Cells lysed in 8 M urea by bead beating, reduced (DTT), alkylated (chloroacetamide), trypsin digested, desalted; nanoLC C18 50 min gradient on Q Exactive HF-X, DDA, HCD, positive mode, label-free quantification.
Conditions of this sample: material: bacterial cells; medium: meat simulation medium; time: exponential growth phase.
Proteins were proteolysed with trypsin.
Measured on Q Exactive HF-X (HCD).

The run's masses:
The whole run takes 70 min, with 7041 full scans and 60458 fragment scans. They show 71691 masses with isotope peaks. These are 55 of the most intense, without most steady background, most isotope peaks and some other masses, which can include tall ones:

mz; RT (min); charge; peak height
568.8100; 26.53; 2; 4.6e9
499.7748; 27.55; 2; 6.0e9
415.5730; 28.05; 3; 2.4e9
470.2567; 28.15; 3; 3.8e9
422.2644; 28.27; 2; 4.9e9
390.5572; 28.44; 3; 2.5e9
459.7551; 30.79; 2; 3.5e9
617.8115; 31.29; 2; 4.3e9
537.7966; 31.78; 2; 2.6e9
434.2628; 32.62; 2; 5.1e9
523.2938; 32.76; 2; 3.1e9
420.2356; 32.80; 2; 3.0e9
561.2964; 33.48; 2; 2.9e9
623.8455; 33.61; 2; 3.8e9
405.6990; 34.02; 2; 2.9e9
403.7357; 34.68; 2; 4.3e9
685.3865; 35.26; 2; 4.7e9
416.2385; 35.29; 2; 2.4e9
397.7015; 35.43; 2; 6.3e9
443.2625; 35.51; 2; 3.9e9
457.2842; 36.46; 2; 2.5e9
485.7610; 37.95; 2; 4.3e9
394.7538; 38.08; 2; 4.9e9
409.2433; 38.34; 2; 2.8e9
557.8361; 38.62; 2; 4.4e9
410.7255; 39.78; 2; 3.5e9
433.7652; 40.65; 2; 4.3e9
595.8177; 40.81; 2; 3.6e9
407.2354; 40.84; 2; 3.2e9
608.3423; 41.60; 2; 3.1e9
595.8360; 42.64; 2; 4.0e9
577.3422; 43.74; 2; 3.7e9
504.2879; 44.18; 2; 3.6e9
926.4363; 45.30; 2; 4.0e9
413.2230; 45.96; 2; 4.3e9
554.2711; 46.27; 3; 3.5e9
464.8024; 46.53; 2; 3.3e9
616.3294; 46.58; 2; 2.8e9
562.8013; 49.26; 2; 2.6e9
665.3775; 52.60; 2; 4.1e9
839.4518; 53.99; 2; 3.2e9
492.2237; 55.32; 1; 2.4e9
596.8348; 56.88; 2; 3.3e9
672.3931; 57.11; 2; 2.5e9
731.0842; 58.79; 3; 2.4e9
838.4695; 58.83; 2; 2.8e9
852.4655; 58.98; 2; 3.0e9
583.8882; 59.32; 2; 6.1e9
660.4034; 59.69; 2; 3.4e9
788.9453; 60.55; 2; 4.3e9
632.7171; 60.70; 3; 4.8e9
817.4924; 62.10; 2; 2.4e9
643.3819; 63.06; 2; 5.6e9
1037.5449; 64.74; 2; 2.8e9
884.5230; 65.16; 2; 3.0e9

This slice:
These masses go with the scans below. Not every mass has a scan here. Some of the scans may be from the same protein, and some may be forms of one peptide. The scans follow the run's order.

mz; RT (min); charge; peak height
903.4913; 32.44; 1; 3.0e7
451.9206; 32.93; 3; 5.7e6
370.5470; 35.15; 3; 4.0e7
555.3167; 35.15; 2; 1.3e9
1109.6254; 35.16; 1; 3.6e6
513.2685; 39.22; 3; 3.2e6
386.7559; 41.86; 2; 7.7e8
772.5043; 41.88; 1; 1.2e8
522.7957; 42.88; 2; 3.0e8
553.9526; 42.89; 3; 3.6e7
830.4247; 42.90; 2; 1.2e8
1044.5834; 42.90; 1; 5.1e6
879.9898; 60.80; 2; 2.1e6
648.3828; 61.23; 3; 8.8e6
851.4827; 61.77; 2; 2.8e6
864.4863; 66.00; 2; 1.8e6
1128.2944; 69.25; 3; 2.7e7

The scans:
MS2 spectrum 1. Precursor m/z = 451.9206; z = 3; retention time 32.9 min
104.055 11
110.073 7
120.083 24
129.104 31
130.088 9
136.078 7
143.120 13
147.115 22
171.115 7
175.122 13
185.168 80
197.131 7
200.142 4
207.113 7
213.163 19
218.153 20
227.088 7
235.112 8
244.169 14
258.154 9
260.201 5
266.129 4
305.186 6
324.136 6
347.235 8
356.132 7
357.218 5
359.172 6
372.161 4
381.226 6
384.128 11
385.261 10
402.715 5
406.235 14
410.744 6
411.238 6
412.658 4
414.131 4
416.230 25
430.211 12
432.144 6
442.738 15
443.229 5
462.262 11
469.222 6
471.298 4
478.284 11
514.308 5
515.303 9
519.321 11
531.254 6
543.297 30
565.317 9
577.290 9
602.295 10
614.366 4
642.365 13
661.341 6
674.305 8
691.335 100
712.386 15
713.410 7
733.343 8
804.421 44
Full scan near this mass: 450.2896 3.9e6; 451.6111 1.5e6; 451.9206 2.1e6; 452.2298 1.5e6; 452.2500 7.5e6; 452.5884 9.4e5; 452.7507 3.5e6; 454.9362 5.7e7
Peaks accounted for: y1 +K 147.12, y2 +P 244.17, y3 +H 381.23, y4 +P 478.28, y5 +S 565.32, y6 +F 712.39, y7^2+ +V 406.24, b3 +SRN(deam) 359.17, b4 +A 430.21, b5 +I 543.30, b6 +V 642.37, y1-H2O 129.10, y1-NH3 130.09, a5 515.30, a6 614.37, Imm-H 110.07, Imm-F 120.08
Ranked matches: {"SRN(deam)AIVFSPHPK": 0.98}
From: Acetaldehyde dehydrogenase (BTBSAS_20015, A0A1D2LUF8)

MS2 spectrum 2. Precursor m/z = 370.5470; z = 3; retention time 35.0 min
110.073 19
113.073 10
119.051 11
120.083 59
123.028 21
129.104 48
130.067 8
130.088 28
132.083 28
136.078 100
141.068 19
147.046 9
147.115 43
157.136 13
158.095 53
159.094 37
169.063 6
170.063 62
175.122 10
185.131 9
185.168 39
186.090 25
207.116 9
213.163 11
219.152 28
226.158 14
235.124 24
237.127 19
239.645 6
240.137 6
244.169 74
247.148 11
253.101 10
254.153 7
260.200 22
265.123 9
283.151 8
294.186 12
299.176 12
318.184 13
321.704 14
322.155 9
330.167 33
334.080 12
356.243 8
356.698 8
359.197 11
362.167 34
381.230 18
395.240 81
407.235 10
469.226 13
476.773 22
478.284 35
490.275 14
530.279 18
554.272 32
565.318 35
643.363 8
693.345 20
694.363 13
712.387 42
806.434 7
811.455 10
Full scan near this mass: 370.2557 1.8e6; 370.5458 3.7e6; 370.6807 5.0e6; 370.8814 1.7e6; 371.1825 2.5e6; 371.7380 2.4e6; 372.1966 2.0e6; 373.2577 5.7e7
Against scan 1, the neutral mass is about 244.12 Da lighter. Shared peaks include scan 1's y1, y2, y3, y4, y5 and y6. Shifted by that mass: that scan's b4 to 186.09 (b2 here), b5 to 299.18 (b3 here).
Peaks accounted for: y1 +K 147.12, y2 +P 244.17, y3 +H 381.23, y4 +P 478.28, y4^2+ 239.65, y5 +S 565.32, y6 +F 712.39, y6^2+ 356.70, y7 +V 811.46, b2 +NA 186.09, b3 +I 299.18, y1-H2O 129.10, y1-NH3 130.09, y2-H2O 226.16, b2-NH3 169.06, a2 158.10, internal SPH 322.16, internal FSPH 469.23, Imm-H 110.07, Imm-F 120.08
Ranked matches: {"NAIVFSPHPK": 0.99}
From: Acetaldehyde dehydrogenase (BTBSAS_20015, A0A1D2LUF8)

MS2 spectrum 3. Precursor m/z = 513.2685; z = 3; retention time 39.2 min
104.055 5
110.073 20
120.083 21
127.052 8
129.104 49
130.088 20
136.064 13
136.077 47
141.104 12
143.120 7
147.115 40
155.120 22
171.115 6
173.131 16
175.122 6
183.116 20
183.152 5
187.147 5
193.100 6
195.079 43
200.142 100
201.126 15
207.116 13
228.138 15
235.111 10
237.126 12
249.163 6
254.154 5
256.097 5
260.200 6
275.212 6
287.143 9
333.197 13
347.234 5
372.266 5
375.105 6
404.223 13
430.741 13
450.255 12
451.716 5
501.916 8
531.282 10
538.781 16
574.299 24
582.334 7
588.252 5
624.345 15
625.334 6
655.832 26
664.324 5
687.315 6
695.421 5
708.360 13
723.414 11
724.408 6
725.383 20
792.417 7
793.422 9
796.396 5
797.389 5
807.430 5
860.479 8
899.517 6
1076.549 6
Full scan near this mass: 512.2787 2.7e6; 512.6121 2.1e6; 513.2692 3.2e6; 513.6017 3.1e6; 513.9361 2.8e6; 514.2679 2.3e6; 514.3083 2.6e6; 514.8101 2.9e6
Peaks accounted for: y1 +K 147.12, y2 +I 260.20, y3 +S 347.23, y5 +YN 624.35, y6 +V 723.41, y7 +H 860.48, y7^2+ 430.74, y9 +SE 1076.55, y9^2+ 538.78, y10^2+ +A 574.30, y11^2+ +Y 655.83, b2 +NI 228.14, y1-H2O 129.10, y1-NH3 130.09, a2 200.14, internal SI-CO 173.13, internal SI-H2O 183.12, internal SI 201.13, internal YA-CO 207.12, internal YA 235.11, Imm-H 110.07, Imm-Y 136.08
Ranked matches: {"NIYASEHVYNSIK": 0.99}
From: Acetaldehyde dehydrogenase (BTBSAS_20015, A0A1D2LUF8)

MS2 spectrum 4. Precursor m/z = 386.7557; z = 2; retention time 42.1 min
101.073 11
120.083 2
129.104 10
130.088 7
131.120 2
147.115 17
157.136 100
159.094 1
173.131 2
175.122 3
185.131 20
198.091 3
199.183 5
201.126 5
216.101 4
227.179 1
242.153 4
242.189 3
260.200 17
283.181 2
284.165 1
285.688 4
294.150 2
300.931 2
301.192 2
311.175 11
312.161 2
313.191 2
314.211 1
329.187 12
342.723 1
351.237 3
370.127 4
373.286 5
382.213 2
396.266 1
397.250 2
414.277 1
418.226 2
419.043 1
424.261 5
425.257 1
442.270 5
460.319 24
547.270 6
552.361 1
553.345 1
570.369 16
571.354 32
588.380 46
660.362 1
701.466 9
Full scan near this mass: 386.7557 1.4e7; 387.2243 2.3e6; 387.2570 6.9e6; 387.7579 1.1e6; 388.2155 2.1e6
Peaks accounted for: y1 +K 147.12, y2 +L 260.20, y3 +I 373.29, y4 +S 460.32, y5 +Q 588.38, y6 +L 701.47, y6^2+ 351.24, b2 +AL 185.13, b3 +Q 313.19, y1-H2O 129.10, y1-NH3 130.09, y2-H2O 242.19, y5-H2O 570.37, y5-NH3 571.35, y5-H2O^2+ 285.69, y6-NH3^2+ 342.72, b4-H2O 382.21, a2 157.14, internal SI-CO 173.13, internal QS-H2O 198.09, internal IL-CO 199.18, internal SI 201.13, internal QS 216.10, internal IL 227.18, internal LQ 242.15, internal LQS-H2O 311.18, internal SIL 314.21, internal LQS 329.19, internal LQSI 442.27, Imm-Q 101.07
Ranked matches: {"ALQSILK": 0.95}
From: Acetaldehyde dehydrogenase (BTBSAS_20015, A0A1D2LUF8)

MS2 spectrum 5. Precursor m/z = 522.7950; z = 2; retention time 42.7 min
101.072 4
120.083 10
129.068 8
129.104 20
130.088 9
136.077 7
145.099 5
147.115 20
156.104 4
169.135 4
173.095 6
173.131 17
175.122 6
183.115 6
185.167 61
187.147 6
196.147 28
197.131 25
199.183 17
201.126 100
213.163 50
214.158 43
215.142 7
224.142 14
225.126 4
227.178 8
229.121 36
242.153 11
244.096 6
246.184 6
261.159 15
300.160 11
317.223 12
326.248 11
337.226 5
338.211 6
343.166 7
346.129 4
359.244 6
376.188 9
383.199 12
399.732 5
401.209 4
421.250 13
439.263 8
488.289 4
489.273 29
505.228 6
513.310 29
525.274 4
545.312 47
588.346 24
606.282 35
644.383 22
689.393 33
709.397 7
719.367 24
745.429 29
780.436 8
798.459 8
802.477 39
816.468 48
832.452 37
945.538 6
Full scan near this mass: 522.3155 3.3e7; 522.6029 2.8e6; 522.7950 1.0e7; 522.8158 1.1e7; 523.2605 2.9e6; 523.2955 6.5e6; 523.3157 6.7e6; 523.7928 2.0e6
Peaks accounted for: y1 +R 175.12, y3 +IA 359.24, y4 +E 488.29, y5 +G 545.31, y6 +V 644.38, y7 +T 745.43, y8 +A 816.47, b2 +DI 229.12, b3 +A 300.16, b4 +T 401.21, y8-H2O 798.46, y8-H2O^2+ 399.73, b4-H2O 383.20, a2 201.13
Ranked matches: {"DIATVGEIAR": 0.99}
From: Acetaldehyde dehydrogenase (BTBSAS_20015, A0A1D2LUF8)
Likely also present: QILTVGDAVK/2 at m/z 522.32, with y1 147.12, b2 242.15, y2 246.18, y3 317.22, y5 489.27, y6 588.35, y7 689.39, y8 802.48

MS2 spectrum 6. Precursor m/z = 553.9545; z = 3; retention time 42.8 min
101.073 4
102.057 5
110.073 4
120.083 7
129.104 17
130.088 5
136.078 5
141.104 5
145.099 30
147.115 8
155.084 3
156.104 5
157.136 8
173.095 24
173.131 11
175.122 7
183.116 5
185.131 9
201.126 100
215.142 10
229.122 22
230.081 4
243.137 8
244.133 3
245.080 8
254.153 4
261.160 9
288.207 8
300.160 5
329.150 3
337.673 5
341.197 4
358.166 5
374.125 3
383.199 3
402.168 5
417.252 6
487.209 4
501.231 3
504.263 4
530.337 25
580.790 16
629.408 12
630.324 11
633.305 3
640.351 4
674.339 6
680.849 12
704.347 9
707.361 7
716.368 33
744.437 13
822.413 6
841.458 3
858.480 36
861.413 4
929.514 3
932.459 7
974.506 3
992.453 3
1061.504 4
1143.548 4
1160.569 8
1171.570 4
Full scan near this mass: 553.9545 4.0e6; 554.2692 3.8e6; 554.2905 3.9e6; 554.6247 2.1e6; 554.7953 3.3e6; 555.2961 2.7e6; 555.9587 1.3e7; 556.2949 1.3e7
Against scan 5, the neutral mass is about 615.27 Da heavier. The peaks in common include scan 5's b2 and b3. Shifted by that mass: that scan's y3 to 974.51 (y8 here), y5 to 1160.57 (y10 here).
Peaks accounted for: y1 +K 147.12, y2 +N 261.16, y7 861.41, y8 +I 974.51, y10 +GE 1160.57, y10^2+ 580.79, y11^2+ +V 630.32, y12^2+ +T 680.85, y13^2+ +A 716.37, b2 +DI 229.12, b3 +A 300.16, y1-H2O 129.10, y1-NH3 130.09, y2-NH3 244.13, y10-NH3 1143.55, y13-H2O^2+ 707.36, b4-H2O 383.20, a2 201.13, internal AT-CO 145.10, internal AT-H2O 155.08, internal IA-CO 157.14, internal AT 173.10, internal IA 185.13, internal DE 245.08, internal DEE 374.13, Imm-E 102.06
Ranked matches: {"DIATVGEIARDEENK": 0.99}
From: Acetaldehyde dehydrogenase (BTBSAS_20015, A0A1D2LUF8)
Likely also present: IEDELEDLAEYHGK/3 at m/z 554.27, with b2 243.14, y3 341.20, b3 358.17, b4 487.21, y4 504.26, y5 633.31, y6 704.35, y8 932.46, y9 1061.50

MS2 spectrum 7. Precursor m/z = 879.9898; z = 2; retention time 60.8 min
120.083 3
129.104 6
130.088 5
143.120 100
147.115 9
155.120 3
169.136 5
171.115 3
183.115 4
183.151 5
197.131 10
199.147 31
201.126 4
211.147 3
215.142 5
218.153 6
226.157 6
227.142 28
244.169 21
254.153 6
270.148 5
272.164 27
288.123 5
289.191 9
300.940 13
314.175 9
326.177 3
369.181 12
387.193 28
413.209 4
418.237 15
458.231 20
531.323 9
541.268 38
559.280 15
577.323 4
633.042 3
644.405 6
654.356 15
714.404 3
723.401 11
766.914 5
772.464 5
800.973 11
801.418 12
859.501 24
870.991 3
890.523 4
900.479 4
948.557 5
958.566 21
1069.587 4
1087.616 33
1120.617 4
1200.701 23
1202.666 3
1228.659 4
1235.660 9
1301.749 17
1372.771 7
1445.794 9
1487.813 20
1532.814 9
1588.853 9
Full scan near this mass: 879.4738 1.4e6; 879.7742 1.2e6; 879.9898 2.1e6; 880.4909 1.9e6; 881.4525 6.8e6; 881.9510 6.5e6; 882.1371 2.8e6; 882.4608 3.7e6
Peaks accounted for: y1 +K 147.12, y2 +A 218.15, y3 +A 289.19, y4 +E 418.24, y5 +I 531.32, y6 +L 644.41, y7 +Q 772.46, y8 +S 859.50, y9 +V 958.57, y10 +E 1087.62, y11 +L 1200.70, y12 +T 1301.75, y14 +DA 1487.81, y15 +T 1588.85, b1 +(cam)-I 171.12, b2 +T 272.16, b3 +D 387.19, b4 +A 458.23, b5 +T 559.28, b7 +LE 801.42, b8 +V 900.48, b11 +SQL 1228.66, y1-H2O 129.10, y1-NH3 130.09, y2-NH3 201.13, b2-H2O 254.15, b3-H2O 369.18, b5-H2O 541.27, b6-H2O 654.36, a1 143.12, a2 244.17, precursor-H2O^2+ 870.99, internal TL-H2O 197.13, internal TL 215.14, internal TDA 288.12, internal IEA 314.18
Ranked matches: {"(cam)-ITDATLEVSQLIEAAK": 0.85}
From: Acetaldehyde dehydrogenase (BTBSAS_20015, A0A1D2LUF8)

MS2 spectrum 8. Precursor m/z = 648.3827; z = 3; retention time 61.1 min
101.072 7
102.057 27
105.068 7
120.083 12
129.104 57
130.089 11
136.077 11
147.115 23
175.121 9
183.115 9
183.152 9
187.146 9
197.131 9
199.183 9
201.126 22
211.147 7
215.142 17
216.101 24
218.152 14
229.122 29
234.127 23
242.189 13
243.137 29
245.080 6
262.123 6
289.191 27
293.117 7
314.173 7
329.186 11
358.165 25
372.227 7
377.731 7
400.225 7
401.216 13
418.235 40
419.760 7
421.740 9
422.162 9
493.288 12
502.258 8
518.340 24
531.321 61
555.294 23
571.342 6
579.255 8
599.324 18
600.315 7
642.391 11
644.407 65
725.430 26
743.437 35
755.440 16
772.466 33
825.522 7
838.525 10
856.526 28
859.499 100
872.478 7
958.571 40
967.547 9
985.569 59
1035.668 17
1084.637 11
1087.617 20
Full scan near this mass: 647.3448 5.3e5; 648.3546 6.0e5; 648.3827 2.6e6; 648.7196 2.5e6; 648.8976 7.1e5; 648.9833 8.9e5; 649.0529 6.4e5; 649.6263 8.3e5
Relative to scan 7, this peptide measures about 184.16 Da heavier. Recurring here: that scan's y3, y4, y5, y6, y7, y8, y9 and y10. Shifted by that mass: that scan's b4 to 642.39 (b6 here), b5 to 743.44 (b7 here), b7 to 985.57 (b9 here), b8 to 1084.64 (b10 here).
Peaks accounted for: y1 +K 147.12, y2 +A 218.15, y3 +A 289.19, y4 +E 418.24, y5 +I 531.32, y6 +L 644.41, y7 +Q 772.47, y8 +S 859.50, y9 +V 958.57, y10 +E 1087.62, b2 +IK 242.19, b6 642.39, b7 +T 743.44, b7^2+ 372.23, b8 +L 856.53, b9 +E 985.57, b9^2+ 493.29, b10 +V 1084.64, y1-H2O 129.10, y1-NH3 130.09, y2-NH3 201.13, y4-H2O 400.23, y7-NH3 755.44, y7-H2O^2+ 377.73, y8-NH3^2+ 421.74, b7-H2O 725.43, b8-H2O^2+ 419.76, internal IT-CO 187.15, internal IT-H2O 197.13, internal IT 215.14, internal SQ 216.10, internal EV 229.12, internal LE 243.14, internal IEA 314.17, internal SQL 329.19, Imm-Q 101.07, Imm-E 102.06
Ranked matches: {"IKITDATLEVSQLIEAAK": 0.99}
From: Acetaldehyde dehydrogenase (BTBSAS_20015, A0A1D2LUF8)

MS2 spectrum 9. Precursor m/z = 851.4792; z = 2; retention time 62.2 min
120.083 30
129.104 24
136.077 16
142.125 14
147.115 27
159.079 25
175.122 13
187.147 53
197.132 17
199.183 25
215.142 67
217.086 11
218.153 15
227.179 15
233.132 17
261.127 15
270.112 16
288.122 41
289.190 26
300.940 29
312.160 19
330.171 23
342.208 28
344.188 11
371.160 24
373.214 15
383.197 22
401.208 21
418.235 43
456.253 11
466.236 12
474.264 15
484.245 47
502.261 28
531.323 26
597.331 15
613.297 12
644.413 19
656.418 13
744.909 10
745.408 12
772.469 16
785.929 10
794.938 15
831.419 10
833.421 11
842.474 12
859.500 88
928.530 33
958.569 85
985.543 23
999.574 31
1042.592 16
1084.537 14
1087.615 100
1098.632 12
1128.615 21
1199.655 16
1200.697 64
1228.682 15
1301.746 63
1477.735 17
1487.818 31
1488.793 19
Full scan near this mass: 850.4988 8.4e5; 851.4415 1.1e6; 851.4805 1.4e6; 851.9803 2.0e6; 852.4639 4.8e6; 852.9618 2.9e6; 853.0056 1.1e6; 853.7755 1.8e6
Compared with scan 7, this peptide measures about 57.02 Da lighter. Recurring here: scan 7's y6, y7, y8, y9, y10, y11, y12 and y14. Moved by the same mass: scan 7's b2 to 215.14, b3 to 330.17, b4 to 401.21, b5 to 502.26.
Peaks accounted for: y1 +K 147.12, y2 +A 218.15, y3 +A 289.19, y4 +E 418.24, y5 +I 531.32, y6 +L 644.41, y7 +Q 772.47, y8 +S 859.50, y9 +V 958.57, y10 +E 1087.62, y11 +L 1200.70, y12 +T 1301.75, y14 +DA 1487.82, y15^2+ +T 794.94, b2 +IT 215.14, b3 +D 330.17, b4 +A 401.21, b5 +T 502.26, y1-H2O 129.10, y15-H2O^2+ 785.93, b2-H2O 197.13, b3-H2O 312.16, b4-H2O 383.20, b5-H2O 484.25, b6-H2O 597.33, a2 187.15, a4 373.21, a5 474.26, precursor-H2O^2+ 842.47, internal TD 217.09, internal TDA-H2O 270.11, internal TDA 288.12, internal TLE 344.19
Ranked matches: {"ITDATLEVSQLIEAAK": 0.99}
From: Acetaldehyde dehydrogenase (BTBSAS_20015, A0A1D2LUF8)
Likely also present: LLDYAEAGDNIGALLR/2 at m/z 852.46, with y1 175.12, b2 227.18, b3 342.21, b8 833.42, y9 928.53, y10 999.57, y11 1128.62, y12 1199.66

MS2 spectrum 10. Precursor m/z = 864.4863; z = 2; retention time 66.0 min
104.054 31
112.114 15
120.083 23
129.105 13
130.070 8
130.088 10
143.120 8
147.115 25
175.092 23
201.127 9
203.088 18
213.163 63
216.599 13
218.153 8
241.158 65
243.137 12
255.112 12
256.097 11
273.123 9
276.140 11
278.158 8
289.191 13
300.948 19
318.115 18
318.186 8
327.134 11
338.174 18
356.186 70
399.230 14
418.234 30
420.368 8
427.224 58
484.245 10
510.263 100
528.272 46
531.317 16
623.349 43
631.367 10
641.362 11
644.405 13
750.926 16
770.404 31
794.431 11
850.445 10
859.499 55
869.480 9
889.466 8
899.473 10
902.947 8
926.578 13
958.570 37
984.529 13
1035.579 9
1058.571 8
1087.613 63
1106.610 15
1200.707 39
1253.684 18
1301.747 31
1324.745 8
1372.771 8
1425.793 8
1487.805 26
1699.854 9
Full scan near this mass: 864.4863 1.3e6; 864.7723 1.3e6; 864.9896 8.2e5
Compared with scan 9, this peptide measures about 26.01 Da heavier. The peaks in common include that scan's y5, y6, y8, y9, y10, y11, y12 and y14. Moved by the same mass: scan 9's b2 to 241.16, b3 to 356.19, b4 to 427.22, b5 to 528.27.
Peaks accounted for: y1 +K 147.12, y2 +A 218.15, y3 +A 289.19, y4 +E 418.23, y5 +I 531.32, y6 +L 644.41, y8 +SQ 859.50, y9 +V 958.57, y10 +E 1087.61, y11 +L 1200.71, y12 +T 1301.75, y14 +DA 1487.81, b2 +(+26)-IT 241.16, b3 +D 356.19, b4 +A 427.22, b5 +T 528.27, b6 +L 641.36, b7 +E 770.40, b8 +V 869.48, y1-H2O 129.11, y1-NH3 130.09, y2-NH3 201.13, b3-H2O 338.17, b5-H2O 510.26, b6-H2O 623.35, a1 112.11, a2 213.16, a4 399.23, internal LE 243.14
Ranked matches: {"(+26)-ITDATLEVSQLIEAAK": 0.85}
From: Acetaldehyde dehydrogenase (BTBSAS_20015, A0A1D2LUF8)

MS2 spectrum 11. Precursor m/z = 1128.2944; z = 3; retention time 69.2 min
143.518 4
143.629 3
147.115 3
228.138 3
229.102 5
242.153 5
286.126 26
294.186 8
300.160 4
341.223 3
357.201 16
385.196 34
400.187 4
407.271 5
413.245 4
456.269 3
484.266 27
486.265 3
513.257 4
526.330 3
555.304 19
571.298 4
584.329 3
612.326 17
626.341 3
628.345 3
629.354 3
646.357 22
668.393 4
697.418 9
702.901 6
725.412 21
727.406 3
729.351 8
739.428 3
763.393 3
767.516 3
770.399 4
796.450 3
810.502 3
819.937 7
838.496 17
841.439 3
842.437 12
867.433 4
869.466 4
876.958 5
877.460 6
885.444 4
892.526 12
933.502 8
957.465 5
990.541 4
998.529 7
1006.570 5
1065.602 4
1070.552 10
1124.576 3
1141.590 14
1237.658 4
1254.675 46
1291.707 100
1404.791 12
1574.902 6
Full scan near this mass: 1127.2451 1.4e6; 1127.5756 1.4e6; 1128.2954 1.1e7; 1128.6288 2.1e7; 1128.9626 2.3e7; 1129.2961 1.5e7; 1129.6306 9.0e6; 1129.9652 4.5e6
Peaks accounted for: y1 +K 147.12, y2 +F 294.19, y3 +I 407.27, y8 892.53, y9 +N 1006.57, y12 +PST 1291.71, y12^2+ 646.36, y13 +I 1404.79, y13^2+ 702.90, y15 +GL 1574.90, b6 729.35, b7 +I 842.44, b8 +D 957.47, b9 +I 1070.55, b10 +A 1141.59, b10^2+ 571.30, b11 +I 1254.68, b14^2+ +PMG 770.40, b15^2+ +V 819.94, b16^2+ +V 869.47, b18^2+ +AG 933.50, b24-NH3^2+ 1237.66, internal VAG 228.14, internal PM 229.10, internal AGL 242.15, internal PMG 286.13, internal DIA 300.16, internal VAGL 341.22, internal PMGV 385.20, internal PSTN 400.19, internal IDIA 413.25, internal PMGVV 484.27, internal PTSTV 486.27, internal PMGVVA 555.30
Ranked matches: {"DEENKIIDIAIPMGVVAGLIPSTNPTSTVIFK": 0.99}
From: Acetaldehyde dehydrogenase (BTBSAS_20015, A0A1D2LUF8)

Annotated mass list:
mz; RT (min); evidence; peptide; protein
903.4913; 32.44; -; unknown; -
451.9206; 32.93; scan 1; SRN(deam)AIVFSPHPK; Acetaldehyde dehydrogenase (A0A1D2LUF8)
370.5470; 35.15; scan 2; NAIVFSPHPK; Acetaldehyde dehydrogenase (A0A1D2LUF8)
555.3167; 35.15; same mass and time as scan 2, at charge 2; NAIVFSPHPK; Acetaldehyde dehydrogenase (A0A1D2LUF8)
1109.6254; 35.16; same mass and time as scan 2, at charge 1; NAIVFSPHPK; Acetaldehyde dehydrogenase (A0A1D2LUF8)
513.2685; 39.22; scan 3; NIYASEHVYNSIK; Acetaldehyde dehydrogenase (A0A1D2LUF8)
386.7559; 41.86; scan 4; ALQSILK; Acetaldehyde dehydrogenase (A0A1D2LUF8)
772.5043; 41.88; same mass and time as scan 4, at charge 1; ALQSILK; Acetaldehyde dehydrogenase (A0A1D2LUF8)
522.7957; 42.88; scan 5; DIATVGEIAR; Acetaldehyde dehydrogenase (A0A1D2LUF8)
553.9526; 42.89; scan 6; DIATVGEIARDEENK; Acetaldehyde dehydrogenase (A0A1D2LUF8)
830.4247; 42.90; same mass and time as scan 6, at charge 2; DIATVGEIARDEENK; Acetaldehyde dehydrogenase (A0A1D2LUF8)
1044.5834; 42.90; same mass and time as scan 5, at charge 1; DIATVGEIAR; Acetaldehyde dehydrogenase (A0A1D2LUF8)
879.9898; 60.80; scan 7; (cam)-ITDATLEVSQLIEAAK; Acetaldehyde dehydrogenase (A0A1D2LUF8)
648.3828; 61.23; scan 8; IKITDATLEVSQLIEAAK; Acetaldehyde dehydrogenase (A0A1D2LUF8)
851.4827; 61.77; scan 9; ITDATLEVSQLIEAAK; Acetaldehyde dehydrogenase (A0A1D2LUF8)
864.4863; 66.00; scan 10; (+26)-ITDATLEVSQLIEAAK; Acetaldehyde dehydrogenase (A0A1D2LUF8)
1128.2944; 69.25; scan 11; DEENKIIDIAIPMGVVAGLIPSTNPTSTVIFK; Acetaldehyde dehydrogenase (A0A1D2LUF8)

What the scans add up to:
- Scans 1, 2, 3, 4, 5, 6, 7, 8, 9, 10 and 11: 9 peptides of Acetaldehyde dehydrogenase (BTBSAS_20015, A0A1D2LUF8). These scans cover residues 2-19, 71-125 and 132-150 of its 446 residues.